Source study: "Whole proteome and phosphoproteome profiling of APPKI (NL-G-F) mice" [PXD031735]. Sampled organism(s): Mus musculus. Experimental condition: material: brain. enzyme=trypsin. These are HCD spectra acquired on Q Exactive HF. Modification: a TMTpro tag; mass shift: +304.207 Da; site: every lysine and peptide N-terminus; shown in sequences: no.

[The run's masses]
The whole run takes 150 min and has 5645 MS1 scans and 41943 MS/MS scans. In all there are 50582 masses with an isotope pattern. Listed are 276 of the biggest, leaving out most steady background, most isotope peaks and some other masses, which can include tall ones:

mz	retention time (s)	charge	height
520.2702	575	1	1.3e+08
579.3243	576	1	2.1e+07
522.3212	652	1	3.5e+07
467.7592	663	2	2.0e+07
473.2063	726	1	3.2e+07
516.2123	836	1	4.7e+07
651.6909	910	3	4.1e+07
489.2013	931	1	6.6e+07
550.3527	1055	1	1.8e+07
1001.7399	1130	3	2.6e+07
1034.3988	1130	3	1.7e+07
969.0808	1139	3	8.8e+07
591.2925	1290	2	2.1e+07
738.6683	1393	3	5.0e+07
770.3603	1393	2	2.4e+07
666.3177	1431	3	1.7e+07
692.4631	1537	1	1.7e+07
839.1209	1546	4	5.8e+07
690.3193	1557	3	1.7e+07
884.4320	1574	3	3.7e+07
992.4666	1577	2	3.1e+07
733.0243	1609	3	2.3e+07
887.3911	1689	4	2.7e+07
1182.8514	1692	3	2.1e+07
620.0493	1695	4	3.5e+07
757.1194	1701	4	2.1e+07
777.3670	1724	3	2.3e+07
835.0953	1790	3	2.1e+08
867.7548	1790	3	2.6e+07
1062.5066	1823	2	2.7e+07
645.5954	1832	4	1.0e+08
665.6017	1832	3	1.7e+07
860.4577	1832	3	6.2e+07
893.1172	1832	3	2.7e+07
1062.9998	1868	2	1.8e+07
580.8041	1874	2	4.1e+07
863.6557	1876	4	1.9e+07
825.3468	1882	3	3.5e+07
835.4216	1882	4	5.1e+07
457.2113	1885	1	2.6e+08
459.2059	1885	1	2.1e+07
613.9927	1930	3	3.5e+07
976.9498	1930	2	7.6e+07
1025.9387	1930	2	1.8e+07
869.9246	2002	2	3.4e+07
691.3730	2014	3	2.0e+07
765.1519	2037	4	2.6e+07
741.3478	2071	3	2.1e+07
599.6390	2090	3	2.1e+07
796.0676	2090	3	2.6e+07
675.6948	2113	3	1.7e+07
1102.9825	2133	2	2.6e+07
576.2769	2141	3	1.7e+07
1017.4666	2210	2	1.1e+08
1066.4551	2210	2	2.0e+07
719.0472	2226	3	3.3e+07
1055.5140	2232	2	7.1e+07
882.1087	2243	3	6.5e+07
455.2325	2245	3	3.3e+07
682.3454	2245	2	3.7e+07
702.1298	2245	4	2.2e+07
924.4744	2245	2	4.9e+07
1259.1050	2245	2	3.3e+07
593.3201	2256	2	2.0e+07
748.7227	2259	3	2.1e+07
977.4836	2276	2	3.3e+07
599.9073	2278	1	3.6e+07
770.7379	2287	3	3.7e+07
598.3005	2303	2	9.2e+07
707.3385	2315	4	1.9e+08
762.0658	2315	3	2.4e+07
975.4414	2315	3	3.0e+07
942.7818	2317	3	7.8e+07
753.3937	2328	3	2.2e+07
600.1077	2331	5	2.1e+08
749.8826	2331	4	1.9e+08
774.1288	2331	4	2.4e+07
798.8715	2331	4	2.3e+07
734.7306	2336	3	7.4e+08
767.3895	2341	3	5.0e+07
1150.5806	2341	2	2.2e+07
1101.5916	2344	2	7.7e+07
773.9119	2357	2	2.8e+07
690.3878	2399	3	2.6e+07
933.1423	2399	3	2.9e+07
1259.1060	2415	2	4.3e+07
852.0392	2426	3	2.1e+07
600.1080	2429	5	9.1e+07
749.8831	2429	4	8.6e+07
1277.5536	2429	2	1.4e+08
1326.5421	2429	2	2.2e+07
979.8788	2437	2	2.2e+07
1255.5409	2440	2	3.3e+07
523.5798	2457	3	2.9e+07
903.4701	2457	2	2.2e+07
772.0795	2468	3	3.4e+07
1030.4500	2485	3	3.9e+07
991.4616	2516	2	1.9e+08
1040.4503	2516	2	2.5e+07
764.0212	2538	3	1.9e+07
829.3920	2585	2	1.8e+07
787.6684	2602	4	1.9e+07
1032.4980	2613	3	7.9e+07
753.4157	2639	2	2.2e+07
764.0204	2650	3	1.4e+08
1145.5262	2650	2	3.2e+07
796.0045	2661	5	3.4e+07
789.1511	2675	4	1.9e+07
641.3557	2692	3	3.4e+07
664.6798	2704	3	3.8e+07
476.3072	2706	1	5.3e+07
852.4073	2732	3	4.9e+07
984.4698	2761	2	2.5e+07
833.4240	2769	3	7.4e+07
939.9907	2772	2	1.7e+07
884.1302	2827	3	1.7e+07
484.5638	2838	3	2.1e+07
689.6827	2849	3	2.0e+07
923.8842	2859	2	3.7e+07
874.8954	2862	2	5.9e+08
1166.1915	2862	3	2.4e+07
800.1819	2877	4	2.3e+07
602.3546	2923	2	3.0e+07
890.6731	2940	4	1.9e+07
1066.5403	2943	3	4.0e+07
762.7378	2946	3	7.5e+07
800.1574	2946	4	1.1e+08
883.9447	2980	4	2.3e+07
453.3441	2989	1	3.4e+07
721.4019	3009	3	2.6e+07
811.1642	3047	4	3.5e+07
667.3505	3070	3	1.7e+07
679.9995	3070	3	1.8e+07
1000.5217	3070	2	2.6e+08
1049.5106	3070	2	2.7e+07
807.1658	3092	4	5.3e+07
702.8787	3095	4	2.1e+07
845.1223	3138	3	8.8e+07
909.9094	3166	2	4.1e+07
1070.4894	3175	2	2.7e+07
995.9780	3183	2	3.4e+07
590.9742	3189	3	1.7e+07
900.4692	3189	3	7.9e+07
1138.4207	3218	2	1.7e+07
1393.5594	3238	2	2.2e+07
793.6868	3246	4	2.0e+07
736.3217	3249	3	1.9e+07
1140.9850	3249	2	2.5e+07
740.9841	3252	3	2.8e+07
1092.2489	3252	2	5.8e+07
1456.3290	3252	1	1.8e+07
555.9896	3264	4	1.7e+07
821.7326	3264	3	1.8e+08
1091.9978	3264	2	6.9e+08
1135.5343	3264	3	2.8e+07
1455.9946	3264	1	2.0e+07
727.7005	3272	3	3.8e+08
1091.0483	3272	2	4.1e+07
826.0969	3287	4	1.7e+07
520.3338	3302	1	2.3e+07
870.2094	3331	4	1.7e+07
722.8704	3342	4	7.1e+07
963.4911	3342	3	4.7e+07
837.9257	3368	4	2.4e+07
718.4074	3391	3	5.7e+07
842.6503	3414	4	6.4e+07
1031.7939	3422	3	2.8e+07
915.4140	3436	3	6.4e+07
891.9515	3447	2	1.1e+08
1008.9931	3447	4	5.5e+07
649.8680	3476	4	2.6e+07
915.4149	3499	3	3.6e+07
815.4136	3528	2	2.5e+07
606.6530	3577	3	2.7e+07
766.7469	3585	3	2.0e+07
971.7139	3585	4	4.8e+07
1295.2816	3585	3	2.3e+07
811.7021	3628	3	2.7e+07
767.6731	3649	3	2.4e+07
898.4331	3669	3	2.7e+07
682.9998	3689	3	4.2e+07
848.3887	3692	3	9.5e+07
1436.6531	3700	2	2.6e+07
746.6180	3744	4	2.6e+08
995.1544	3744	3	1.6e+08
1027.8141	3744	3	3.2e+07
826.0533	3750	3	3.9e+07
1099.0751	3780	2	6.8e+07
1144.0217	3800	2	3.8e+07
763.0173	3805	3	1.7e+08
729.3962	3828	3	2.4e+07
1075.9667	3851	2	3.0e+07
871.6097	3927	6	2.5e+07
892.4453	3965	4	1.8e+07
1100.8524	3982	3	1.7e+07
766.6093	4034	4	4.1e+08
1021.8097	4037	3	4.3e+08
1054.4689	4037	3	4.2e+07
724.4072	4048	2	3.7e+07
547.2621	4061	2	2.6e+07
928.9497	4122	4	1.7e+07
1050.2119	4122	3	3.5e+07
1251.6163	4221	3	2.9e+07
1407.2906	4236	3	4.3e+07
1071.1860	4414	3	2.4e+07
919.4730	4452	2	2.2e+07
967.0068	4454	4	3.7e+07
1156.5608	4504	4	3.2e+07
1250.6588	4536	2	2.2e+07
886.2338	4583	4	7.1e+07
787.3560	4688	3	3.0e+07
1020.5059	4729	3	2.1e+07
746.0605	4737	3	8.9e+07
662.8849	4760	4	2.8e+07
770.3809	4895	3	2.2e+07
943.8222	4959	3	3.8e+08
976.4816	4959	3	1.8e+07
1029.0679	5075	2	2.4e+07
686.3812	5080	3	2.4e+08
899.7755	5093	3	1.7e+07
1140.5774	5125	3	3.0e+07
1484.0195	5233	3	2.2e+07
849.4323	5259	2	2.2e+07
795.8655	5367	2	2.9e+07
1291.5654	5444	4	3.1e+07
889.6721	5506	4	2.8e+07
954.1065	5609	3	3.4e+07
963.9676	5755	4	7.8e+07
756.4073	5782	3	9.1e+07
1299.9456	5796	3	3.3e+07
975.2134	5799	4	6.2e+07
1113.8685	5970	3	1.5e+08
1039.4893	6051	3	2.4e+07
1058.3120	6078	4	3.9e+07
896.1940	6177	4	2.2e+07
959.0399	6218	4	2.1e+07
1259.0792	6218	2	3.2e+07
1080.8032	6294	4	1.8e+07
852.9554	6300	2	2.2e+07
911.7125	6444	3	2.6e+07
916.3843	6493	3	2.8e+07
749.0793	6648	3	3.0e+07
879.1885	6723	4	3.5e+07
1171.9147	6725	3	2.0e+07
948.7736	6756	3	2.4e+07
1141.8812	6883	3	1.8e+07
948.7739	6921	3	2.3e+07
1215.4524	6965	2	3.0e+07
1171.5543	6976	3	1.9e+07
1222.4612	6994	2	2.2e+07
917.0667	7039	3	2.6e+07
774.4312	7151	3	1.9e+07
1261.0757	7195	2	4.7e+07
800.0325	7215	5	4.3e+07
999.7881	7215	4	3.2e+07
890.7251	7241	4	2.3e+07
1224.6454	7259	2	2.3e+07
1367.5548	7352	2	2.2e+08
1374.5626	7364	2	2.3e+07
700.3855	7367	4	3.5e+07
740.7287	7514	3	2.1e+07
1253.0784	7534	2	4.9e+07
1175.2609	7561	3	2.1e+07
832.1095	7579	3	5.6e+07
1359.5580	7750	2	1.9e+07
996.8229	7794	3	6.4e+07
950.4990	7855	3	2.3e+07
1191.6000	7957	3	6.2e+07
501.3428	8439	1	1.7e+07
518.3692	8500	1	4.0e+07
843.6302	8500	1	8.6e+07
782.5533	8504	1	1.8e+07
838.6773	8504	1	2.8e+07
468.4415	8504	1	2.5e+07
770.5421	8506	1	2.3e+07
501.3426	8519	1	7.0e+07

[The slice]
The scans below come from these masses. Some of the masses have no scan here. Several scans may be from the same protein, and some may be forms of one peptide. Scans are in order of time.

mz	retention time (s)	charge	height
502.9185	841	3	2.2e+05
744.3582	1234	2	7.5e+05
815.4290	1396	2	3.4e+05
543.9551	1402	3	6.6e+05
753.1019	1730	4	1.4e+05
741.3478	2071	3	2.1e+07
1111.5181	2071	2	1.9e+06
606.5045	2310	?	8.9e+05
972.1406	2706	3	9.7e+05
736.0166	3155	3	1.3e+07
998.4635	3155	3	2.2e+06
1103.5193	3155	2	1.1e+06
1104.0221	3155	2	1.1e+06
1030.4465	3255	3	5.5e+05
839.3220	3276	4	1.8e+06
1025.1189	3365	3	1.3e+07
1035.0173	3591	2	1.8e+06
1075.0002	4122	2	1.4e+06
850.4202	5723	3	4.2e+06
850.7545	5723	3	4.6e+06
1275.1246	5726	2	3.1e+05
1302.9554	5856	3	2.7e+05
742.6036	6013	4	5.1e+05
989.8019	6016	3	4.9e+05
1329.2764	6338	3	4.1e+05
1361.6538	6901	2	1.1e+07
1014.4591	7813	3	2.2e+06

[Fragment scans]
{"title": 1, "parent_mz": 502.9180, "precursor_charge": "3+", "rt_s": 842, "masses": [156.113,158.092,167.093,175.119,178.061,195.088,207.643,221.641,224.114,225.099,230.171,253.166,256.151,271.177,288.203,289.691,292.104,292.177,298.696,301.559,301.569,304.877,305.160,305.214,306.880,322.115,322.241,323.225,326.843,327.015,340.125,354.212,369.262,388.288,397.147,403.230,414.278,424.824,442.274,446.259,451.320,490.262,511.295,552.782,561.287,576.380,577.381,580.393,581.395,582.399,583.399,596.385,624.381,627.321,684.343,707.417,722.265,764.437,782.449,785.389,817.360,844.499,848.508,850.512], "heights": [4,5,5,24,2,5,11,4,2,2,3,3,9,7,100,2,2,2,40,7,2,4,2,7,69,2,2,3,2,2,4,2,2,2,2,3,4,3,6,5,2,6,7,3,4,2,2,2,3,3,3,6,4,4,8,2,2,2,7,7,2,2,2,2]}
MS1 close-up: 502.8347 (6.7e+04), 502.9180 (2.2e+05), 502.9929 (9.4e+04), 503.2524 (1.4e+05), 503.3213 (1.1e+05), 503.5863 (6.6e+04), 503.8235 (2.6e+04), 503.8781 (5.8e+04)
Proposed sequence: HS(+79.97)LTGHSDIR
Conf.: 99%
Fragment ions: 288.203 (y2) | 175.119 (y1) | 256.151 (b2-H3PO4++) | 684.343 (y6) | 782.449 (b5-H3PO4) | 271.177 (y2-NH3) | 511.295 (b2-H3PO4) | 305.214 (intact tag) | 785.389 (y7) | 490.262 (y4) | 442.274 (b1) | 167.093 (int(GH-CO)) | 195.088 (int(GH)) | 158.092 (y1-NH3) | 340.125 (int(HSD)) | 624.381 (b3-H3PO4) | 627.321 (y5) | 561.287 (b8-H3PO4++) | 414.278 (a1) | 221.641 (b1++) | 403.230 (y3) | 397.147 (int(GHSD)) | 225.099 (int(HS)) | 305.160 (y5-H2O++) | 322.115 (int(HSD-H2O))

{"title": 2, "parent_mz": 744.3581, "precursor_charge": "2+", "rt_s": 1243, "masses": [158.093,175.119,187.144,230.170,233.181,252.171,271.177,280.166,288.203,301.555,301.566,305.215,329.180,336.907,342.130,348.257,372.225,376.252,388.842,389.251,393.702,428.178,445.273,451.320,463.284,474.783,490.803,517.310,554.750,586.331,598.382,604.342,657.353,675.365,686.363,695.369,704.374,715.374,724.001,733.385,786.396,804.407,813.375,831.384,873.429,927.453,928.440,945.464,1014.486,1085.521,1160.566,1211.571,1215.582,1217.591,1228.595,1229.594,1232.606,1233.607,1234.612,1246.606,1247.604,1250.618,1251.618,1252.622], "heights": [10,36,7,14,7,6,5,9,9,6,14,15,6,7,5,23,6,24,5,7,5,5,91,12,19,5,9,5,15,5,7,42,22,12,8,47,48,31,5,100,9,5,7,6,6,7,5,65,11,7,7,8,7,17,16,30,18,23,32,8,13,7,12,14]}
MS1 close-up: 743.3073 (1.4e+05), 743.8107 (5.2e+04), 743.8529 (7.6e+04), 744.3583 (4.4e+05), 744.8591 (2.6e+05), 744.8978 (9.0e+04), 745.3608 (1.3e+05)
Proposed sequence: AS(+79.97)PDESQTLR
Conf.: 99%
Fragment ions: 733.385 (y6) | 445.273 (b2-H3PO4) | 945.464 (y8) | 695.369 (parent-H3PO4++) | 604.342 (y5) | 175.119 (y1) | 715.374 (y6-H2O) | 376.252 (b1) | 348.257 (a1) | 657.353 (b4-H3PO4) | 305.215 (intact tag) | 1014.486 (y9-H3PO4) | 158.093 (y1-NH3) | 288.203 (y2) | 786.396 (b5-H3PO4) | 927.453 (y8-H2O) | 389.251 (y3) | 831.384 (y7-NH3) | 372.225 (y3-NH3) | 873.429 (b6-H3PO4) | 271.177 (y2-NH3) | 517.310 (y4) | 342.130 (int(PDE)) | 928.440 (y8-NH3) | 586.331 (y5-H2O)

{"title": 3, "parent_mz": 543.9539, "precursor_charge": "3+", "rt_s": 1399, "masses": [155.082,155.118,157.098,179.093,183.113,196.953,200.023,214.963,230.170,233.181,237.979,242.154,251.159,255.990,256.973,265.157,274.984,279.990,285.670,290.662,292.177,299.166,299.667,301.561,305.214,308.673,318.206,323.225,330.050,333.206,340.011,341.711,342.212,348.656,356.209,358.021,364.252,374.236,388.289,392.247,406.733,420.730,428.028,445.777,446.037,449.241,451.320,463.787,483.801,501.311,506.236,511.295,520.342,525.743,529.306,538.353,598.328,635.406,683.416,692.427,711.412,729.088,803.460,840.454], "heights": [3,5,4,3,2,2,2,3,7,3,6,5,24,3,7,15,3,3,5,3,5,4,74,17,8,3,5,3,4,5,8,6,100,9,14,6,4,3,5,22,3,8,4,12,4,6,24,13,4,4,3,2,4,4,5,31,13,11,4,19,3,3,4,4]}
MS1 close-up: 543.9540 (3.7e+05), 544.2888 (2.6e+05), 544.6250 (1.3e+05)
Proposed sequence: SHS(+79.97)LEGPSK
Conf.: 99%
Fragment ions: 299.667 (b3-H3PO4++) | 538.353 (y2) | 451.320 (y1) | 392.247 (b1) | 692.427 (y4) | 265.157 (b2++) | 356.209 (b4-H3PO4++) | 598.328 (b3-H3PO4) | 635.406 (y3) | 348.656 (b3++) | 305.214 (intact tag) | 420.730 (b5-H3PO4++) | 449.241 (b6-H3PO4++) | 318.206 (y3++) | 529.306 (b2) | 364.252 (a1) | 803.460 (y5-H2O) | 520.342 (y2-H2O) | 840.454 (b5-H3PO4) | 501.311 (a2) | 711.412 (b4-H3PO4) | 155.082 (int(GP)) | 511.295 (parent-H3PO4+++)

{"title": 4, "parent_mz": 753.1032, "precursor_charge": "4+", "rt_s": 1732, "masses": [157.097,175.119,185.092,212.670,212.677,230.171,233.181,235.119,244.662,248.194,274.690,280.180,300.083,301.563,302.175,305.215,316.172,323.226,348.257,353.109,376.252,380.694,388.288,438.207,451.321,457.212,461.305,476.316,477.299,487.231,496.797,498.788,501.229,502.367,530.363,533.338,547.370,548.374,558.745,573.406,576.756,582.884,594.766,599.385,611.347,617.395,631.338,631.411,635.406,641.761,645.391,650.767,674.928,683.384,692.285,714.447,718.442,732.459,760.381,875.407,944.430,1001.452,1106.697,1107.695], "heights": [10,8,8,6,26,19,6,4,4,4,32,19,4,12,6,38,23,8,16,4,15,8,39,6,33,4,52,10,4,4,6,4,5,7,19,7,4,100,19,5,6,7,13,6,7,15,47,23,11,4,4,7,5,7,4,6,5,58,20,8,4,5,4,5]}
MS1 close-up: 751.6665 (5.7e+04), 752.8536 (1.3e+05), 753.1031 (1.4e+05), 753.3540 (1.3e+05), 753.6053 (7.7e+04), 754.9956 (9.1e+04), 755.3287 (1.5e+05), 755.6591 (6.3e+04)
Proposed sequence: AM(+15.99)GDEDS(+79.97)GDS(+79.97)DTSPKPSPK
Conf.: 45%
Other candidates: AM(+15.99)GDEDS(+79.97)GDSDT(+79.97)SPKPSPK [15%]; AM(+15.99)GDEDSGDS(+79.97)DT(+79.97)SPKPSPK [10%]; AM(+15.99)GDEDS(+79.97)GDSDTS(+79.97)PKPSPK [10%]
Too few site-determining ions to place the modification firmly.
Fragment ions for the leading candidate: 548.374 (y2) | 732.459 (y4) | 631.338 (b4-CH4SO) | 305.215 (intact tag) | 451.321 (y1) | 274.690 (y2++) | 631.411 (y6++) | 760.381 (b5-CH4SO) | 530.363 (y2-H2O) | 348.257 (a1) | 376.252 (b1) | 617.395 (y3-H2O) | 635.406 (y3) | 875.407 (b6-CH4SO) | 582.884 (y5++) | 714.447 (y4-H2O) | 674.928 (y7++) | 718.442 (int(TSPK))

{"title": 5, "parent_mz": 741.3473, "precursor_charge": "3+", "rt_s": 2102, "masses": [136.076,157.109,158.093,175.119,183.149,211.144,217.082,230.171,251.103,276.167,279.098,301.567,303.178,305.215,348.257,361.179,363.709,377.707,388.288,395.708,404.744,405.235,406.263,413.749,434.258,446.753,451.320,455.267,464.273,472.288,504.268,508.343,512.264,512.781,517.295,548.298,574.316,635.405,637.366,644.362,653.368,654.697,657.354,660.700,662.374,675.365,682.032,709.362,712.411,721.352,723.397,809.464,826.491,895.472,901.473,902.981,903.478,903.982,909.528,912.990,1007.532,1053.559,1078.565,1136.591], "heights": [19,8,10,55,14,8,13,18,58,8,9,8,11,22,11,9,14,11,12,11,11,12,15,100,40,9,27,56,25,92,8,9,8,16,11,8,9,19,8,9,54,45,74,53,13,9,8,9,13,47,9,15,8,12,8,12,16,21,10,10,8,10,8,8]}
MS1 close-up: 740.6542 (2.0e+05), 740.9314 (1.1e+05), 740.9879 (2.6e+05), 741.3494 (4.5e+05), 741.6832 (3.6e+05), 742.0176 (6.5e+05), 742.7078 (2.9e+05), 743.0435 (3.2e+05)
Proposed sequence: EM(+15.99)GT(+79.97)PLADT(+79.97)PTRPVTR
Conf.: 99%
Fragment ions: 413.749 (y7++) | 472.288 (y4) | 175.119 (y1) | 653.368 (y12-H3PO4++) | 721.352 (b4-H3PO4) | 434.258 (b1) | 305.215 (intact tag) | 512.781 (y9-H3PO4++) | 809.464 (y7-NH3) | 406.263 (a1) | 183.149 (int(PL-CO)) | 712.411 (y6-NH3) | 405.235 (y7-NH3++) | 404.744 (y7-H2O++) | 517.295 (b2-CH4SO) | 909.528 (y8-H3PO4) | 158.093 (y1-NH3) | 574.316 (b3-CH4SO) | 157.109 (y1-H2O) | 826.491 (y7) | 211.144 (int(PL)) | 548.298 (y10-H3PO4++) | 276.167 (y2)

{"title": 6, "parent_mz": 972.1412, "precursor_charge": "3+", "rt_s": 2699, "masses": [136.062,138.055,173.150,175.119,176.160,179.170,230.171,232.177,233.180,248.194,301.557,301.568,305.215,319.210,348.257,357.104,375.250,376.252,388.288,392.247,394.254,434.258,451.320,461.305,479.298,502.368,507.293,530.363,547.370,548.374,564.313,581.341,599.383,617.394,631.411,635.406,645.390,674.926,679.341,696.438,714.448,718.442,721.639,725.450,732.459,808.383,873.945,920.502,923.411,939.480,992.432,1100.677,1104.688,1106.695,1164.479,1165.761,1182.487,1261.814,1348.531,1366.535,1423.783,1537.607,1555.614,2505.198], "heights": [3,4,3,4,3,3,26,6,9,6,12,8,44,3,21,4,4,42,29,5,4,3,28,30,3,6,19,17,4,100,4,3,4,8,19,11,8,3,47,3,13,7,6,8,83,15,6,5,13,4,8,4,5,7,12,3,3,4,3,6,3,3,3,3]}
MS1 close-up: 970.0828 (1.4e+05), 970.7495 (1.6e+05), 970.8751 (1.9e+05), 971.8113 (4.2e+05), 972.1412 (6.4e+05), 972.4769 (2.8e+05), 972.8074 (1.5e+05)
Proposed sequence: AMGDEDS(+79.97)GDSDTSPKPSPK selected as M+1
Conf.: 55%
Other candidates: AMGDEDSGDS(+79.97)DTSPKPSPK selected as M+1 [40%]
Too few site-determining ions to place the modification firmly.
Fragment ions for the leading candidate: 548.374 (y2) | 732.459 (y4) | 679.341 (b4) | 305.215 (intact tag) | 376.252 (b1) | 451.320 (y1) | 348.257 (a1) | 631.411 (y6++) | 507.293 (b2) | 530.363 (y2-H2O) | 808.383 (b5) | 923.411 (b6) | 714.448 (y4-H2O) | 1164.479 (b9-H3PO4) | 635.406 (y3) | 992.432 (b7-H3PO4) | 617.394 (y3-H2O) | 725.450 (y8++) | 718.442 (int(TSPK)) | 1366.535 (b11-H3PO4) | 564.313 (b3) | 1261.814 (y6) | 674.926 (y7++) | 479.298 (a2)

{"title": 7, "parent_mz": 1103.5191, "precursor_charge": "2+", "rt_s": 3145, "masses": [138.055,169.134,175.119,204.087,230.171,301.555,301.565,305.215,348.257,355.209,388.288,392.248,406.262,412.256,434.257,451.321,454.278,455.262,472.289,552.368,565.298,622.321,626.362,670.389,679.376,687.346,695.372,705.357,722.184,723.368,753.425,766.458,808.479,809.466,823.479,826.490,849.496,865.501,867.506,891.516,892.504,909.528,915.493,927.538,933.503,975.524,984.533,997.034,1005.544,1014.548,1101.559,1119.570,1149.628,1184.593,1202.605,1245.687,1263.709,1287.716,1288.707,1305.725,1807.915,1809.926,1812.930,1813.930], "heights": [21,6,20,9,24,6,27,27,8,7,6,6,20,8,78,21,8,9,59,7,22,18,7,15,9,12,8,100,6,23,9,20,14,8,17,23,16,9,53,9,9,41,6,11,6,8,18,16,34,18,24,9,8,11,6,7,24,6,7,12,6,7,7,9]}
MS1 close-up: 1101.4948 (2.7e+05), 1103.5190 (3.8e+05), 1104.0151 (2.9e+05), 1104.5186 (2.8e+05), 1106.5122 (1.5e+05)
Against scan 5, this peptide measures about 16.00 Da lighter. Shared peaks include scan 5's b1, y1 and y4.
Proposed sequence: EMGTPLADT(+79.97)PT(+79.97)RPVTR
Conf.: 60%
Other candidates: EMGT(+79.97)PLADT(+79.97)PTRPVTR [40%]
Too few site-determining ions to place the modification firmly.
Fragment ions for the leading candidate: 705.357 (b4-H2O) | 434.257 (b1) | 472.289 (y4) | 305.215 (intact tag) | 1101.559 (b8-H2O) | 723.368 (b4) | 565.298 (b2) | 406.262 (a1) | 175.119 (y1) | 622.321 (b3) | 808.479 (y7-H3PO4) | 1119.570 (b8) | 455.262 (y4-NH3) | 695.372 (a4) | 454.278 (y4-H2O) | 915.493 (b6-H2O) | 1202.605 (b9-H3PO4) | 933.503 (b6)

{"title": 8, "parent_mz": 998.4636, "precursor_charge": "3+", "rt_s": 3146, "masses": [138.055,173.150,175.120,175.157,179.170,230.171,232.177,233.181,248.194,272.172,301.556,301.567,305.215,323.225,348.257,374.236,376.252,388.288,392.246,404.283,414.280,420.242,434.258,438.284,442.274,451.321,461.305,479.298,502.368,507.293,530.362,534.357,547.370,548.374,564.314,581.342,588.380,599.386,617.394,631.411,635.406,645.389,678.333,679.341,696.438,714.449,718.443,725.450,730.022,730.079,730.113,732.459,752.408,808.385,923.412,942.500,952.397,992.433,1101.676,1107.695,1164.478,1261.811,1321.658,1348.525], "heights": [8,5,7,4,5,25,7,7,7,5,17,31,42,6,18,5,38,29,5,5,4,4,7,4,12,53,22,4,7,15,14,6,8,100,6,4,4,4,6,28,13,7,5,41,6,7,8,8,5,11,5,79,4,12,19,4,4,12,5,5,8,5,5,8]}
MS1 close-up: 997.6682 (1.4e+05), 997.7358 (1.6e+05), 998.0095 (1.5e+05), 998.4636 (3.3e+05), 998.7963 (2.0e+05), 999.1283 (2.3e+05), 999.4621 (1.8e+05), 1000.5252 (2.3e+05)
Proposed sequence: AMGDEDS(+79.97)GDS(+79.97)DTSPKPSPK
Conf.: 75%
Other candidates: AMGDEDS(+79.97)GDSDTS(+79.97)PKPSPK [15%]
Too few site-determining ions to place the modification firmly.
Fragment ions for the leading candidate: 548.374 (y2) | 732.459 (y4) | 451.321 (y1) | 305.215 (intact tag) | 679.341 (b4) | 376.252 (b1) | 631.411 (y6++) | 923.412 (b6) | 348.257 (a1) | 507.293 (b2) | 530.362 (y2-H2O) | 635.406 (y3) | 992.433 (b7-H3PO4) | 808.385 (b5) | 718.443 (int(TSPK)) | 725.450 (y8++) | 1164.478 (b9-H3PO4) | 714.449 (y4-H2O) | 564.314 (b3) | 617.394 (y3-H2O) | 1261.811 (y6) | 479.298 (a2)

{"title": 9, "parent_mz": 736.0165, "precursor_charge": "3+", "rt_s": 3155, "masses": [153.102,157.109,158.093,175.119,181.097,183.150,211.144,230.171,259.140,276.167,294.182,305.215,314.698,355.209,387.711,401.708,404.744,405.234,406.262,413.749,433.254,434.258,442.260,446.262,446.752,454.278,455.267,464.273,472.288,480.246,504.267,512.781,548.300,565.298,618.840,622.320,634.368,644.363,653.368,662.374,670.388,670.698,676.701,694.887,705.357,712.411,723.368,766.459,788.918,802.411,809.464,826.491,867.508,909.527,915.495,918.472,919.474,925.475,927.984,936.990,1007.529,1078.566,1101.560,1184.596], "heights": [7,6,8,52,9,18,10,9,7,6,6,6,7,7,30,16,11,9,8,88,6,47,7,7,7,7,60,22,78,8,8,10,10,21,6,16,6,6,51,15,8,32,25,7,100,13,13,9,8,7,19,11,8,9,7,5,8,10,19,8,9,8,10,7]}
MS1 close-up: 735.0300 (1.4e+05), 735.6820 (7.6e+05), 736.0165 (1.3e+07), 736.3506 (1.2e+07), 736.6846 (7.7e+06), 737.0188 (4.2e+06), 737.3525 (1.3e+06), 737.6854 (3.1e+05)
Compared with scan 5, the neutral mass is about 15.99 Da lighter. Shared peaks include that scan's b1, y1, y2, y4, y7 and y7++.
Proposed sequence: EMGT(+79.97)PLADT(+79.97)PTRPVTR
Conf.: 99%
Fragment ions: 705.357 (b4-H3PO4) | 413.749 (y7++) | 472.288 (y4) | 175.119 (y1) | 653.368 (y12-H3PO4++) | 434.258 (b1) | 565.298 (b2) | 809.464 (y7-NH3) | 183.150 (int(PL-CO)) | 622.320 (b3) | 712.411 (y6-NH3) | 404.744 (y7-H2O++) | 826.491 (y7) | 211.144 (int(PL)) | 548.300 (y10-H3PO4++) | 1101.560 (b8-H3PO4) | 512.781 (y9-H3PO4++) | 909.527 (y8-H3PO4) | 405.234 (y7-NH3++) | 158.093 (y1-NH3) | 406.262 (a1) | 802.411 (b5-H3PO4) | 355.209 (int(PTR)) | 454.278 (y4-H2O) | 915.495 (b6-H3PO4) | 259.140 (y2-NH3) | 314.698 (y5++) | 276.167 (y2) | 305.215 (intact tag) | 157.109 (y1-H2O)

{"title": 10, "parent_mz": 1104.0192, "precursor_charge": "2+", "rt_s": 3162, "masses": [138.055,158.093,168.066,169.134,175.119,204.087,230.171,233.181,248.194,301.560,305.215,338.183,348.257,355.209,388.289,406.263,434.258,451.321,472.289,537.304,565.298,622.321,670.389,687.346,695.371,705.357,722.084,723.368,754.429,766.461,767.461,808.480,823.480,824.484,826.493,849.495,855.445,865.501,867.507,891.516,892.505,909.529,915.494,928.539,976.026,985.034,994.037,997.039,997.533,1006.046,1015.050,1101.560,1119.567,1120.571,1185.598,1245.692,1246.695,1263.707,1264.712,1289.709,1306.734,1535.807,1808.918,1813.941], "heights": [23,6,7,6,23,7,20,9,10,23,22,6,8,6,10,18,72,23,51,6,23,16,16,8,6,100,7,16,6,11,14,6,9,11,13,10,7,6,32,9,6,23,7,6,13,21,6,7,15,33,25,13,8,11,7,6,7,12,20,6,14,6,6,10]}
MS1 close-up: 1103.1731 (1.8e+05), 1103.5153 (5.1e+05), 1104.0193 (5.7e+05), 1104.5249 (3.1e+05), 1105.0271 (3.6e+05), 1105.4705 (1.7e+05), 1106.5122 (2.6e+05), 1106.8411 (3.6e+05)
Proposed sequence: EMGT(+79.97)PLADT(+79.97)PTRPVTR selected as M+1
Conf.: 45%
Other candidates: EMGTPLADT(+79.97)PT(+79.97)RPVTR selected as M+1 [40%]
Too few site-determining ions to place the modification firmly.
Fragment ions for the leading candidate: 705.357 (b4-H3PO4) | 434.258 (b1) | 472.289 (y4) | 175.119 (y1) | 565.298 (b2) | 909.529 (y8-H3PO4) | 305.215 (intact tag) | 406.263 (a1) | 622.321 (b3) | 1101.560 (b8-H3PO4) | 826.493 (y7) | 915.494 (b6-H3PO4) | 158.093 (y1-NH3) | 537.304 (a2) | 355.209 (int(PTR)) | 808.480 (y7-H2O)

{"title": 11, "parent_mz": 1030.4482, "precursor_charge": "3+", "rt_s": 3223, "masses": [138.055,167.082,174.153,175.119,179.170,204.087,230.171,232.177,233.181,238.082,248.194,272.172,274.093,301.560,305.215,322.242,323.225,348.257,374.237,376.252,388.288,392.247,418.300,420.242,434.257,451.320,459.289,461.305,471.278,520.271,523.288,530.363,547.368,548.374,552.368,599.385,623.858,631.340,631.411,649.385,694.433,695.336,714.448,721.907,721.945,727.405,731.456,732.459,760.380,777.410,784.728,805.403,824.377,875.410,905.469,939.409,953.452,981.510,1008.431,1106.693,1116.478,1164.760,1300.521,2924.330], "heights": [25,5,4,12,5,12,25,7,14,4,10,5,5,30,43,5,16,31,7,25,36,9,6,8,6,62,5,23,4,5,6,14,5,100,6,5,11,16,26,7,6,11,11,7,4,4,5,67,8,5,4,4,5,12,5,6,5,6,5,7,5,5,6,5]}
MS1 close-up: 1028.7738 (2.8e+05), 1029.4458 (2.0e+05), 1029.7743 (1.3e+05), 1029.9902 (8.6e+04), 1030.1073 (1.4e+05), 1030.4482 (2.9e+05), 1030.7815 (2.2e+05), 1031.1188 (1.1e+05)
Proposed sequence: AM(+15.99)GDEDS(+79.97)GDSDT(+79.97)S(+79.97)PKPSPK
Conf.: 40%
Other candidates: AM(+15.99)GDEDS(+79.97)GDS(+79.97)DTS(+79.97)PKPSPK [25%]; AM(+15.99)GDEDSGDS(+79.97)DT(+79.97)S(+79.97)PKPSPK [15%]; AM(+15.99)GDEDS(+79.97)GDS(+79.97)DT(+79.97)SPKPSPK [10%]
Too few site-determining ions to place the modification firmly.
Fragment ions for the leading candidate: 548.374 (y2) | 732.459 (y4) | 451.320 (y1) | 305.215 (intact tag) | 348.257 (a1) | 631.411 (y6++) | 376.252 (b1) | 631.340 (b4-CH4SO) | 530.363 (y2-H2O) | 875.410 (b6-CH4SO) | 695.336 (b4) | 714.448 (y4-H2O) | 760.380 (b5-CH4SO) | 523.288 (b2) | 939.409 (b6) | 1008.431 (b7-H3PO4) | 824.377 (b5) | 459.289 (b2-CH4SO) | 1164.760 (y5)

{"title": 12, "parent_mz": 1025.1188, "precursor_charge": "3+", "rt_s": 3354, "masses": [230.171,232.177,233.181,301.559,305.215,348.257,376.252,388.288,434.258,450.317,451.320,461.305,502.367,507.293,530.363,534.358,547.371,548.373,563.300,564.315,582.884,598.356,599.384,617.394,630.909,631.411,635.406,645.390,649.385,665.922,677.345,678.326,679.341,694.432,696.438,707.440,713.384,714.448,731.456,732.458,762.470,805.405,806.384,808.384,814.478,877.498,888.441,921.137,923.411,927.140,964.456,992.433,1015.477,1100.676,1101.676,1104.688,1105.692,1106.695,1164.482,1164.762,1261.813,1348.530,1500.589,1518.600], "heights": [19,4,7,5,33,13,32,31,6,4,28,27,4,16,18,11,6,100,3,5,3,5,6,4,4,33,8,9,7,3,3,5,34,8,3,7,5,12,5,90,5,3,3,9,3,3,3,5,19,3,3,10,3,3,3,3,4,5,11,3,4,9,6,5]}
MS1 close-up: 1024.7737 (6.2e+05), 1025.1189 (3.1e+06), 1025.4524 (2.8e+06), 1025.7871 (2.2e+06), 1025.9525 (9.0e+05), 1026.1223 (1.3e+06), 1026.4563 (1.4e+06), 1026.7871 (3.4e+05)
Proposed sequence: AMGDEDS(+79.97)GDSDT(+79.97)S(+79.97)PKPSPK
Conf.: 45%
Other candidates: AMGDEDS(+79.97)GDS(+79.97)DTS(+79.97)PKPSPK [45%]; AMGDEDSGDS(+79.97)DT(+79.97)S(+79.97)PKPSPK [5%]
Too few site-determining ions to place the modification firmly.
Fragment ions for the leading candidate: 548.373 (y2) | 732.458 (y4) | 679.341 (b4) | 631.411 (y6++) | 305.215 (intact tag) | 376.252 (b1) | 451.320 (y1) | 923.411 (b6) | 530.363 (y2-H2O) | 507.293 (b2) | 348.257 (a1) | 714.448 (y4-H2O) | 1164.482 (b9-H3PO4) | 992.433 (b7-H3PO4) | 808.384 (b5) | 635.406 (y3) | 564.315 (b3) | 617.394 (y3-H2O) | 1261.813 (y6) | 665.922 (y7-H3PO4++) | 582.884 (y5++) | 1164.762 (y5)

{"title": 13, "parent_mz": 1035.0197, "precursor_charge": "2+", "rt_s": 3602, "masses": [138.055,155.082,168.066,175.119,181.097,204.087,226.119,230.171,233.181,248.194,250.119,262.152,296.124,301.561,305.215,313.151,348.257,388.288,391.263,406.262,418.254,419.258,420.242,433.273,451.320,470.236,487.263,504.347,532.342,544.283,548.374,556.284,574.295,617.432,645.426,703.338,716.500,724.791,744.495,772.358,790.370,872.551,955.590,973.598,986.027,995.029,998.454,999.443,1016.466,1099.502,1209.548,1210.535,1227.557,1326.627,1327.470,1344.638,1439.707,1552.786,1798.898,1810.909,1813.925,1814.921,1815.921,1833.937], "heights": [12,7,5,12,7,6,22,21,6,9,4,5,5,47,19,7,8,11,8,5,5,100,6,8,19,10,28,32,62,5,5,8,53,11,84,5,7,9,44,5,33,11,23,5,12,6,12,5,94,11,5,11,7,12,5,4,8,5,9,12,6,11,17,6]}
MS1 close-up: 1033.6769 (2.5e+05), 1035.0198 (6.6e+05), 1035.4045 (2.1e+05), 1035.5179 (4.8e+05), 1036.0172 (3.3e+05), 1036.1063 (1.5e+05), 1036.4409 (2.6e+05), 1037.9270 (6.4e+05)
Proposed sequence: NILVQT(+79.97)PESESPQSR
Conf.: 99%
Fragment ions: 419.258 (b1) | 1016.466 (y9) | 645.426 (b3) | 532.342 (b2) | 574.295 (y5) | 744.495 (b4) | 790.370 (y7) | 504.347 (a2) | 487.263 (y4) | 955.590 (b6-H3PO4) | 226.119 (int(PQ)) | 305.215 (intact tag) | 1326.627 (y12-H3PO4) | 175.119 (y1) | 986.027 (parent-H3PO4++) | 998.454 (y9-H2O) | 872.551 (b5) | 1099.502 (y10-H3PO4) | 617.432 (a3) | 470.236 (y4-NH3) | 391.263 (a1) | 556.284 (y5-H2O) | 1439.707 (y13-H3PO4) | 1227.557 (y11-H3PO4) | 313.151 (int(SPQ)) | 716.500 (a4) | 703.338 (y6) | 772.358 (y7-H2O) | 999.443 (y9-NH3) | 262.152 (y2) | 1552.786 (y14-H3PO4)

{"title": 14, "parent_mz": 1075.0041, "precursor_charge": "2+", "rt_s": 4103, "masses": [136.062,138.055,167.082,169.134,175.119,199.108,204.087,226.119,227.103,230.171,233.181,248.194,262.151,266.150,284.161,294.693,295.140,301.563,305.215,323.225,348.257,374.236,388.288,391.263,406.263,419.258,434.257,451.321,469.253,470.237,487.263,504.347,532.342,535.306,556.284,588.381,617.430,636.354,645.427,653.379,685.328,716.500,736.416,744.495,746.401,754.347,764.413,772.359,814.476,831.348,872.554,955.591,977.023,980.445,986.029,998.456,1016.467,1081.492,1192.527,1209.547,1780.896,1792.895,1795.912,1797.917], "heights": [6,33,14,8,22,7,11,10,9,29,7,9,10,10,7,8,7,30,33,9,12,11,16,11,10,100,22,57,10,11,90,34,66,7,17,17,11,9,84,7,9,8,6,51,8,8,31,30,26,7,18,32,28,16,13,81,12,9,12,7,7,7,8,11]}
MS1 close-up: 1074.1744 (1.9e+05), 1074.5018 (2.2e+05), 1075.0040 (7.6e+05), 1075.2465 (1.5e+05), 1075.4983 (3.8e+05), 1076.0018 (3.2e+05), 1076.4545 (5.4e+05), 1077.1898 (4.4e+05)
Against scan 13, this peptide measures about 79.97 Da heavier. Recurring here: that scan's b1, b2, b3, b4, b5, y1, y2 and y4.
Proposed sequence: NILVQT(+79.97)PESES(+79.97)PQSR
Conf.: 99%
Fragment ions: 419.258 (b1) | 487.263 (y4) | 645.427 (b3) | 998.456 (y9-H3PO4) | 532.342 (b2) | 744.495 (b4) | 504.347 (a2) | 305.215 (intact tag) | 955.591 (b6-H3PO4) | 772.359 (y7-H3PO4) | 175.119 (y1) | 872.554 (b5) | 556.284 (y5-H3PO4) | 617.430 (a3) | 391.263 (a1) | 470.237 (y4-NH3) | 226.119 (int(PQ)) | 469.253 (y4-H2O) | 262.151 (y2) | 685.328 (y6-H3PO4) | 227.103 (int(PE)) | 716.500 (a4) | 199.108 (int(PE-CO))

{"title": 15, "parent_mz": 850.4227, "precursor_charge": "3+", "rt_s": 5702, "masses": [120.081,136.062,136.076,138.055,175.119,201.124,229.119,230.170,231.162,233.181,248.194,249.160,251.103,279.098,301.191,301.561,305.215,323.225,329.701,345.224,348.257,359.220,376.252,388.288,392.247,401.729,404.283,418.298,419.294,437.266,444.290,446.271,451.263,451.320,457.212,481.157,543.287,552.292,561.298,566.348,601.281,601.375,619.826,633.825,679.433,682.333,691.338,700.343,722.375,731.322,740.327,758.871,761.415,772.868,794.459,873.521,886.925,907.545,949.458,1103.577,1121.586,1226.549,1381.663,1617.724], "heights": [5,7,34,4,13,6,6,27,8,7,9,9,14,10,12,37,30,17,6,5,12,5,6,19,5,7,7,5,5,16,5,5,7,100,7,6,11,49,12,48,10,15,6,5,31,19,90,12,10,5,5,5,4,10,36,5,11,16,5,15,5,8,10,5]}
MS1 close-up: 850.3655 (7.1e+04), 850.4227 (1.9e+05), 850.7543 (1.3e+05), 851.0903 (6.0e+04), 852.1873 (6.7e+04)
Proposed sequence: RAS(+79.97)GSGVSDYDYLDLDK
Conf.: 99%
Fragment ions: 451.320 (y1) | 691.338 (b11-H3PO4++) | 552.292 (b9-H3PO4++) | 566.348 (y2) | 794.459 (y4) | 136.076 (immonium Y) | 679.433 (y3) | 305.215 (intact tag) | 907.545 (y5) | 1103.577 (b9-H3PO4) | 601.375 (b3-H3PO4) | 251.103 (int(DY-CO)) | 301.191 (b3-H3PO4++) | 886.925 (b14-H3PO4++) | 1381.663 (b11-H3PO4) | 279.098 (int(DY)) | 772.868 (b12-H3PO4++) | 601.281 (b9++) | 231.162 (b1++) | 451.263 (b7-H3PO4++) | 401.729 (b6-H3PO4++) | 329.701 (b4-H3PO4++) | 201.124 (int(LD-CO)) | 481.157 (int(SDYD)) | 229.119 (int(LD)) | 740.327 (b11++) | 731.322 (b11-H2O++) | 633.825 (b10-H3PO4++)

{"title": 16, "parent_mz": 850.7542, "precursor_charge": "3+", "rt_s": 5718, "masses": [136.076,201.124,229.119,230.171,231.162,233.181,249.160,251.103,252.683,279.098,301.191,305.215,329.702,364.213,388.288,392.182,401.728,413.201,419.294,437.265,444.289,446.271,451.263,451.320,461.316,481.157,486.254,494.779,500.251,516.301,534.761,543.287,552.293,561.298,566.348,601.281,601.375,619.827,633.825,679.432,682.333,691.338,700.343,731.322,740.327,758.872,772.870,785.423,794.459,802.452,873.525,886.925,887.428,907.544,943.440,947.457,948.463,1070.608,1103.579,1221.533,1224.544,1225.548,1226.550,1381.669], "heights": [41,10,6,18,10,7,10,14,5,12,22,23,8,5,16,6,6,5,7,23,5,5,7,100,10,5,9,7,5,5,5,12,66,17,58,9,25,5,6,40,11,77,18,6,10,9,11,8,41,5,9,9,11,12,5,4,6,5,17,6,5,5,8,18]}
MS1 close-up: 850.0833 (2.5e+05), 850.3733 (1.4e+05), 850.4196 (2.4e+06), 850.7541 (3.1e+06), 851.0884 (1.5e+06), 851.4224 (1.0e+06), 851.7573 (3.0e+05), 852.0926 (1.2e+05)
Proposed sequence: RAS(+79.97)GSGVSDYDYLDLDK selected as M+1
Conf.: 98%
Fragment ions: 451.320 (y1) | 691.338 (b11-H3PO4++) | 552.293 (b9-H3PO4++) | 566.348 (y2) | 794.459 (y4) | 136.076 (immonium Y) | 679.432 (y3) | 601.375 (b3-H3PO4) | 305.215 (intact tag) | 301.191 (b3-H3PO4++) | 1381.669 (b11-H3PO4) | 1103.579 (b9-H3PO4) | 251.103 (int(DY-CO)) | 279.098 (int(DY)) | 907.544 (y5) | 887.428 (b14-H3PO4++ isotope) | 772.870 (b12-H3PO4++) | 740.327 (b11++) | 201.124 (int(LD-CO)) | 231.162 (b1++) | 461.316 (b1) | 601.281 (b9++) | 886.925 (b14-H3PO4++) | 329.702 (b4-H3PO4++) | 451.263 (b7-H3PO4++) | 494.779 (b8-H3PO4++) | 401.728 (b6-H3PO4++) | 392.182 (int(DYL)) | 633.825 (b10-H3PO4++) | 229.119 (int(LD)) | 731.322 (b11-H2O++) | 1070.608 (y6) | 481.157 (int(SDYD)) | 413.201 (b5-H2O++) | 500.251 (b7++) | 534.761 (b8-H2O++) | 802.452 (b6-H3PO4)

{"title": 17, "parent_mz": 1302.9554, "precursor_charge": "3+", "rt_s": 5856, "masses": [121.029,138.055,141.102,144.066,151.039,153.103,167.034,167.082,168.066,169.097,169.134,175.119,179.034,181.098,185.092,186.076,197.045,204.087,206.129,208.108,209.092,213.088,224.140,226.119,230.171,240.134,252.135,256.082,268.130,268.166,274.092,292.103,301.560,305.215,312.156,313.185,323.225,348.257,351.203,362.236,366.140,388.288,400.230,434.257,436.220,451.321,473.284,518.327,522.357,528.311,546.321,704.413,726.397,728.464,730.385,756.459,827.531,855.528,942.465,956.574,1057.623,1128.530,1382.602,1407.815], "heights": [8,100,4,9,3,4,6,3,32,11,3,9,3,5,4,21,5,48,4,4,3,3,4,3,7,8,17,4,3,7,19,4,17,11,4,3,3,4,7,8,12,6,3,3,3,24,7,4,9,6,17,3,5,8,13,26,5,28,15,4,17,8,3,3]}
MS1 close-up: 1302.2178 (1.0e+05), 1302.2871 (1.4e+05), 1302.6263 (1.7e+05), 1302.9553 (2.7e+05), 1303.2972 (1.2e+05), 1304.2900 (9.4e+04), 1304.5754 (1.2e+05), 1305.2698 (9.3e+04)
Proposed sequence: GPSPLVTM(+15.99)T(+79.97)PAVPAVTPVDEESSDGEPDQEAVQR selected as M+1
Conf.: 30%
Other candidates: GPSPLVTM(+15.99)TPAVPAVT(+79.97)PVDEESSDGEPDQEAVQR selected as M+1 [25%]; GPSPLVTM(+15.99)TPAVPAVTPVDEESS(+79.97)DGEPDQEAVQR selected as M+1 [15%]; GPSPLVTM(+15.99)TPAVPAVTPVDEES(+79.97)SDGEPDQEAVQR selected as M+1 [15%]
Too few site-determining ions to place the modification firmly.
Fragment ions for the leading candidate: 855.528 (b6) | 756.459 (b5) | 546.321 (b3) | 942.465 (y8) | 730.385 (y6) | 305.215 (intact tag) | 175.119 (y1) | 728.464 (a5) | 1128.530 (y10) | 362.236 (b1) | 268.166 (int(PAV)) | 473.284 (y4) | 528.311 (b3-H2O) | 827.531 (a6) | 518.327 (a3) | 312.156 (int(PVD)) | 956.574 (b7)

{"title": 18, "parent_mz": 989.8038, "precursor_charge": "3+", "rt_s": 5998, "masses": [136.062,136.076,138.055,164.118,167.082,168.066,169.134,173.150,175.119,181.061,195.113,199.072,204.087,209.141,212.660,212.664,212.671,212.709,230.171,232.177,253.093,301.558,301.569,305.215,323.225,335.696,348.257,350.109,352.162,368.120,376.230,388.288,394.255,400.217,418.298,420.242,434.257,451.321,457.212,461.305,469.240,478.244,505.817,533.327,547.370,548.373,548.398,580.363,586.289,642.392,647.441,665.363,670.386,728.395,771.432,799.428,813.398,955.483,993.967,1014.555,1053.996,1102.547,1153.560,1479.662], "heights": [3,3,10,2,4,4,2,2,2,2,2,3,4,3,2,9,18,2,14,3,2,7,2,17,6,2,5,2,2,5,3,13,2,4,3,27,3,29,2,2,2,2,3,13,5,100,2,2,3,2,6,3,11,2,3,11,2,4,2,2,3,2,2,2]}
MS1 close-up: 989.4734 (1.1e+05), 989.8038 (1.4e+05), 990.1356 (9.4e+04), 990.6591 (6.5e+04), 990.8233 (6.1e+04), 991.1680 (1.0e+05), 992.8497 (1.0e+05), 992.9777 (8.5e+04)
Proposed sequence: DLHESS(+79.97)FSLSGS(+79.97)QIDDHVPK selected as M+1
Conf.: 15%
Other candidates: DLHES(+79.97)SFSLSGS(+79.97)QIDDHVPK selected as M+1 [15%]; DLHES(+79.97)SFS(+79.97)LSGSQIDDHVPK selected as M+1 [15%]; DLHESS(+79.97)FS(+79.97)LSGSQIDDHVPK selected as M+1 [10%]
Too few site-determining ions to place the modification firmly.
Fragment ions for the leading candidate: 548.373 (y2) | 451.321 (y1) | 420.242 (b1) | 305.215 (intact tag) | 533.327 (b2) | 670.386 (b3) | 799.428 (b4) | 647.441 (y3) | 368.120 (int(DDH)) | 400.217 (b4++) | 955.483 (b6-H3PO4) | 771.432 (a4) | 642.392 (a3) | 352.162 (int(DHV)) | 335.696 (b3++) | 1102.547 (b7-H3PO4) | 253.093 (int(DH)) | 478.244 (b6-H3PO4++) | 1014.555 (y6)

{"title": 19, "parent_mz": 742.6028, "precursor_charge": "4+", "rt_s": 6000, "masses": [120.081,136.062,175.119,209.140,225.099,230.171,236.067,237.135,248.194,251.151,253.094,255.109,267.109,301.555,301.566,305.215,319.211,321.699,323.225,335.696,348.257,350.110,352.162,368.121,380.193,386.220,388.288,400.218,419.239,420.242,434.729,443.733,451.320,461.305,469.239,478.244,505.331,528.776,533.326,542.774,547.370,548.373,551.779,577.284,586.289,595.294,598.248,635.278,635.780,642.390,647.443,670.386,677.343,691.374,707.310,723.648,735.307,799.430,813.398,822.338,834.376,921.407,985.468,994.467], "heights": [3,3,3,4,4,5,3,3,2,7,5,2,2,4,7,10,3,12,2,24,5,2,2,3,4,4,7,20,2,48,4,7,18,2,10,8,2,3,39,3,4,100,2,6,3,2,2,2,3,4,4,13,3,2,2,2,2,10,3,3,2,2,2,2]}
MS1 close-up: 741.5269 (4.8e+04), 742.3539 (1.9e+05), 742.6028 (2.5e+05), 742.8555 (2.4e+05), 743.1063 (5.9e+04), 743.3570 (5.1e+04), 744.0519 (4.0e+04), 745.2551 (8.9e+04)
Proposed sequence: DLHESS(+79.97)FSLSGS(+79.97)QIDDHVPK selected as M+1
Conf.: 45%
Other candidates: DLHES(+79.97)SFSLSGS(+79.97)QIDDHVPK selected as M+1 [35%]; DLHESS(+79.97)FSLS(+79.97)GSQIDDHVPK selected as M+1 [5%]
Too few site-determining ions to place the modification firmly.
Fragment ions for the leading candidate: 548.373 (y2) | 420.242 (b1) | 533.326 (b2) | 335.696 (b3++) | 400.218 (b4++) | 451.320 (y1) | 670.386 (b3) | 305.215 (intact tag) | 799.430 (b4) | 478.244 (b6-H3PO4++) | 443.733 (b5++) | 251.151 (int(LH)) | 253.094 (int(DH)) | 647.443 (y3) | 209.140 (int(HV-CO)) | 434.729 (b5-H2O++) | 642.390 (a3) | 380.193 (int(LHE)) | 225.099 (int(DH-CO)) | 237.135 (int(HV)) | 368.121 (int(DDH)) | 120.081 (immonium F) | 635.780 (b8-H2O++ isotope) | 505.331 (a2) | 635.278 (b8-H2O++) | 352.162 (int(DHV)) | 267.109 (int(HE)) | 551.779 (b7-H3PO4++) | 691.374 (y10-H3PO4++) | 419.239 (y8+++) | 595.294 (b8-H3PO4++)

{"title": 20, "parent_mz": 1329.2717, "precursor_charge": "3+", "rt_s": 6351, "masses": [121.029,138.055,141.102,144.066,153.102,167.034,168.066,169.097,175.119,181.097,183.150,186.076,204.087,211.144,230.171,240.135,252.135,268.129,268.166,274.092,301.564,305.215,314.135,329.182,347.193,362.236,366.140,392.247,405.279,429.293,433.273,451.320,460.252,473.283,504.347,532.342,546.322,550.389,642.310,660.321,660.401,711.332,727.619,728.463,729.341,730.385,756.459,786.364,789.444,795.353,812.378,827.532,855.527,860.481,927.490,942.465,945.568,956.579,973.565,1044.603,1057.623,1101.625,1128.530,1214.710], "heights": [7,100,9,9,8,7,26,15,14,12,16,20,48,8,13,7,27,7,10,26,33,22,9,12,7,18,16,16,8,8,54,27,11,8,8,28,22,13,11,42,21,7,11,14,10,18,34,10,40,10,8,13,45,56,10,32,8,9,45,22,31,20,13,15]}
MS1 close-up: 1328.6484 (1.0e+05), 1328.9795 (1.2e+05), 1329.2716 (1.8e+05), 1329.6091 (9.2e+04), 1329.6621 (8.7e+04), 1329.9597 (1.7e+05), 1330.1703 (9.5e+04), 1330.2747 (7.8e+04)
Proposed sequence: GPSPLVTM(+15.99)T(+79.97)PAVPAVT(+79.97)PVDEESSDGEPDQEAVQR
Conf.: 35%
Other candidates: GPSPLVTM(+15.99)T(+79.97)PAVPAVTPVDEESS(+79.97)DGEPDQEAVQR [20%]; GPSPLVTM(+15.99)T(+79.97)PAVPAVTPVDEES(+79.97)SDGEPDQEAVQR [20%]
Too few site-determining ions to place the modification firmly.
Fragment ions for the leading candidate: 855.527 (b6) | 756.459 (b5) | 942.465 (y8) | 546.322 (b3) | 305.215 (intact tag) | 362.236 (b1) | 730.385 (y6) | 175.119 (y1) | 728.463 (a5) | 827.532 (a6) | 1128.530 (y10) | 956.579 (b7) | 473.283 (y4)

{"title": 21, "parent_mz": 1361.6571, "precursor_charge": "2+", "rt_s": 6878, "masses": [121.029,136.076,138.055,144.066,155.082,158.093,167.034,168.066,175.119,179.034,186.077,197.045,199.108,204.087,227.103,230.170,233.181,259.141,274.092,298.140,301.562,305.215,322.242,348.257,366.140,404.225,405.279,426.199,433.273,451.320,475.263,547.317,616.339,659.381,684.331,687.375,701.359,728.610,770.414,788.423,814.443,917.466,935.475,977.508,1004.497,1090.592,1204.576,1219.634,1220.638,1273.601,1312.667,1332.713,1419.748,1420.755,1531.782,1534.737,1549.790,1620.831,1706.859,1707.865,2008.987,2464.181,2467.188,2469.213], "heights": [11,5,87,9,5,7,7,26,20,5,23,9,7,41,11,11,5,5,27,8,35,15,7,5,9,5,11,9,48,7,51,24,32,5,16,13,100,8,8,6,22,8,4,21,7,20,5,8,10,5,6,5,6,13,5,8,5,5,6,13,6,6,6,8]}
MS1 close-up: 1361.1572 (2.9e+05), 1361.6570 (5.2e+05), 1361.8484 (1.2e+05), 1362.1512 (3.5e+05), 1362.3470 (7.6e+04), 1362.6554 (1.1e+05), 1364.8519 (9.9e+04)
Proposed sequence: QNSAT(+79.97)ESAESIEIYIPEAQTR selected as M+1
Conf.: 40%
Other candidates: QNS(+79.97)ATESAESIEIYIPEAQTR selected as M+1 [30%]; QNSATES(+79.97)AESIEIYIPEAQTR selected as M+1 [30%]
Too few site-determining ions to place the modification firmly.
Fragment ions for the leading candidate: 701.359 (y6) | 475.263 (y4) | 433.273 (b1) | 616.339 (b3-H2O) | 547.317 (b2) | 814.443 (y7) | 977.508 (y8) | 175.119 (y1) | 1090.592 (y9) | 684.331 (y6-NH3) | 305.215 (intact tag) | 1420.755 (y12 isotope) | 1707.865 (y15 isotope) | 687.375 (b4-H2O) | 405.279 (a1) | 227.103 (int(PE)) | 1220.638 (y10 isotope) | 426.199 (int(PEAQ)) | 298.140 (int(PEA)) | 1219.634 (y10) | 917.466 (b6-H3PO4) | 158.093 (y1-NH3) | 1004.497 (b7-H3PO4) | 199.108 (int(PE-CO)) | 1419.748 (y12) | 788.423 (b5-H3PO4) | 1706.859 (y15) | 404.225 (y3) | 1332.713 (y11) | 1204.576 (b9-H3PO4) | 259.141 (y2-NH3) | 136.076 (immonium Y)

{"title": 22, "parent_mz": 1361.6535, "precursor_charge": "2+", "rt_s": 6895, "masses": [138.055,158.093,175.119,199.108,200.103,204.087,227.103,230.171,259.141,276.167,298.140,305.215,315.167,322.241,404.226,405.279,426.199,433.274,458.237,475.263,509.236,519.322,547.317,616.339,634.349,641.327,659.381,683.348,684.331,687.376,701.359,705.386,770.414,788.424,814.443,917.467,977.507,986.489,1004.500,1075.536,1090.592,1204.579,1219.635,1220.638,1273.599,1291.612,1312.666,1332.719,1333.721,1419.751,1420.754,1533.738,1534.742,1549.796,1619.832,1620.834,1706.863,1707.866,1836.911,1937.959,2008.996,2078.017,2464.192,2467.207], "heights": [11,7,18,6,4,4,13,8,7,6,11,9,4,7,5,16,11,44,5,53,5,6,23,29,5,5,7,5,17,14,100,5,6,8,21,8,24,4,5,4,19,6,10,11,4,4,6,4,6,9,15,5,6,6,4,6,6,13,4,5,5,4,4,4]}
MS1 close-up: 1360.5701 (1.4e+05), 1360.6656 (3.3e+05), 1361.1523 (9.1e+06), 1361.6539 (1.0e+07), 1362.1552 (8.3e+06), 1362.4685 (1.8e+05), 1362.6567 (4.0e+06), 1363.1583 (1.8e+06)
Proposed sequence: QNSAT(+79.97)ESAESIEIYIPEAQTR selected as M+1
Conf.: 98%
Fragment ions: 701.359 (y6) | 475.263 (y4) | 433.274 (b1) | 616.339 (b3-H2O) | 977.507 (y8) | 547.317 (b2) | 814.443 (y7) | 1090.592 (y9) | 175.119 (y1) | 684.331 (y6-NH3) | 405.279 (a1) | 1420.754 (y12 isotope) | 687.376 (b4-H2O) | 1707.866 (y15 isotope) | 227.103 (int(PE)) | 1220.638 (y10 isotope) | 426.199 (int(PEAQ)) | 298.140 (int(PEA)) | 1219.635 (y10) | 1419.751 (y12) | 305.215 (intact tag) | 917.467 (b6-H3PO4) | 788.424 (b5-H3PO4) | 158.093 (y1-NH3) | 259.141 (y2-NH3) | 1204.579 (b9-H3PO4) | 1620.834 (y14 isotope) | 276.167 (y2) | 519.322 (a2) | 1333.721 (y11 isotope) | 1706.863 (y15) | 1534.742 (b12-H3PO4 isotope) | 199.108 (int(PE-CO)) | 1004.500 (b7-H3PO4) | 634.349 (b3) | 683.348 (y6-H2O) | 404.226 (y3) | 1533.738 (b12-H3PO4) | 458.237 (y4-NH3) | 705.386 (b4) | 1075.536 (b8-H3PO4) | 1291.612 (b10-H3PO4) | 200.103 (int(AQ)) | 1619.832 (y14) | 1332.719 (y11)

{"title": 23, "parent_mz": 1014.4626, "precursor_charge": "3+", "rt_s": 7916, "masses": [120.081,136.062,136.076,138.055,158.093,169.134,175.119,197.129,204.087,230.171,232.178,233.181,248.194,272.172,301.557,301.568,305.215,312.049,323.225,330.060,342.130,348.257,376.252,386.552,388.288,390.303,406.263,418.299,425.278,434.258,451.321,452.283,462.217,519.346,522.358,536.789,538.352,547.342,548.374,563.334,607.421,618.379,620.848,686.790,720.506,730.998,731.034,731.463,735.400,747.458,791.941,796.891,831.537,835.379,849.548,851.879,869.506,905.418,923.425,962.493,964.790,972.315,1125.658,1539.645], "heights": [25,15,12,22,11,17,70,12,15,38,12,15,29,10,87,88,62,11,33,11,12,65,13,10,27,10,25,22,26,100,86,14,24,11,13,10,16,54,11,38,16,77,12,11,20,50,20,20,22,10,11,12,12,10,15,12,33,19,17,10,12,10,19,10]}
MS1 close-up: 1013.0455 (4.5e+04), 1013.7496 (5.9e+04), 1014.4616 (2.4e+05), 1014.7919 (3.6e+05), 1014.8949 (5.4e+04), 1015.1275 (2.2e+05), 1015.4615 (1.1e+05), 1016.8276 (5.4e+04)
Proposed sequence: no peptide assigned

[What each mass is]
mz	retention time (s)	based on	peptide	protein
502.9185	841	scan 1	HS(+79.97)LTGHSDIR	Sik3
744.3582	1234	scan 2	AS(+79.97)PDESQTLR	Dlgap1
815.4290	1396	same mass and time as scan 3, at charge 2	SHS(+79.97)LEGPSK	Dlgap1
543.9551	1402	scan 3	SHS(+79.97)LEGPSK	Dlgap1
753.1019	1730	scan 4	AM(+15.99)GDEDS(+79.97)GDS(+79.97)DTSPKPSPK (only a guess)	Dlgap1, if the peptide is right
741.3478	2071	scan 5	EM(+15.99)GT(+79.97)PLADT(+79.97)PTRPVTR	Dpysl5
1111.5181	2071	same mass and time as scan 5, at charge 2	EM(+15.99)GT(+79.97)PLADT(+79.97)PTRPVTR	Dpysl5
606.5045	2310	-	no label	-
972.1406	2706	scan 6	AMGDEDS(+79.97)GDSDTSPKPSPK selected as M+1 (site uncertain)	Dlgap1
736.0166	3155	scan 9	EMGT(+79.97)PLADT(+79.97)PTRPVTR	Dpysl5
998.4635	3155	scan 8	AMGDEDS(+79.97)GDS(+79.97)DTSPKPSPK (site uncertain)	Dlgap1
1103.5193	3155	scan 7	EMGTPLADT(+79.97)PT(+79.97)RPVTR (site uncertain)	Dpysl5
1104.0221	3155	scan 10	EMGT(+79.97)PLADT(+79.97)PTRPVTR selected as M+1 (site uncertain)	Dpysl5
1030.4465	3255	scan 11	AM(+15.99)GDEDS(+79.97)GDSDT(+79.97)S(+79.97)PKPSPK (site uncertain)	Dlgap1
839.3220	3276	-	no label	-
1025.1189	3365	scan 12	AMGDEDS(+79.97)GDSDT(+79.97)S(+79.97)PKPSPK (site uncertain)	Dlgap1
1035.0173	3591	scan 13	NILVQT(+79.97)PESESPQSR	Trim9
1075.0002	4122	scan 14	NILVQT(+79.97)PESES(+79.97)PQSR	Trim9
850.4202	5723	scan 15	RAS(+79.97)GSGVSDYDYLDLDK	Trim9
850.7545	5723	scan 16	RAS(+79.97)GSGVSDYDYLDLDK selected as M+1	Trim9
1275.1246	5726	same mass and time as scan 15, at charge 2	RAS(+79.97)GSGVSDYDYLDLDK	Trim9
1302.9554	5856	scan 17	GPSPLVTM(+15.99)T(+79.97)PAVPAVTPVDEESSDGEPDQEAVQR selected as M+1 (site uncertain)	Sik3
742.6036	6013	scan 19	DLHESS(+79.97)FSLSGS(+79.97)QIDDHVPK selected as M+1 (site uncertain)	Dpysl5
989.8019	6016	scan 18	DLHESS(+79.97)FSLSGS(+79.97)QIDDHVPK selected as M+1 (only a guess)	Dpysl5, if the peptide is right
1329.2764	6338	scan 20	GPSPLVTM(+15.99)T(+79.97)PAVPAVT(+79.97)PVDEESSDGEPDQEAVQR (only a guess)	Sik3, if the peptide is right
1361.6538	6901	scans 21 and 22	QNSAT(+79.97)ESAESIEIYIPEAQTR selected as M+1	Dlgap1
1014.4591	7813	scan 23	no label	-

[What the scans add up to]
- Scans 1 and 17: 2 peptides of Serine/threonine-protein kinase SIK3 (Sik3, Q6P4S6). These scans cover residues 570-603 and 1025-1034 of its 1369 residues. Scan 20 may belong here too.
- Scans 2, 3, 6, 8, 11, 12, 21 and 22: 4 peptides of Disks large-associated protein 1 (Dlgap1, Q9D415). These scans cover residues 152-160, 168-177, 356-374 and 971-991 of its 992 residues. Scan 4 may belong here too.
- Scans 5, 7, 9, 10 and 19: 2 peptides of Dihydropyrimidinase-related protein 5 (Dpysl5, Q9EQF6). These scans cover residues 506-521 and 527-546 of its 564 residues. Scan 18 may belong here too.
- Scans 13, 14, 15 and 16: 2 peptides of E3 ubiquitin-protein ligase TRIM9 (Trim9, Q8C7M3). These scans cover residues 36-67 of its 817 residues.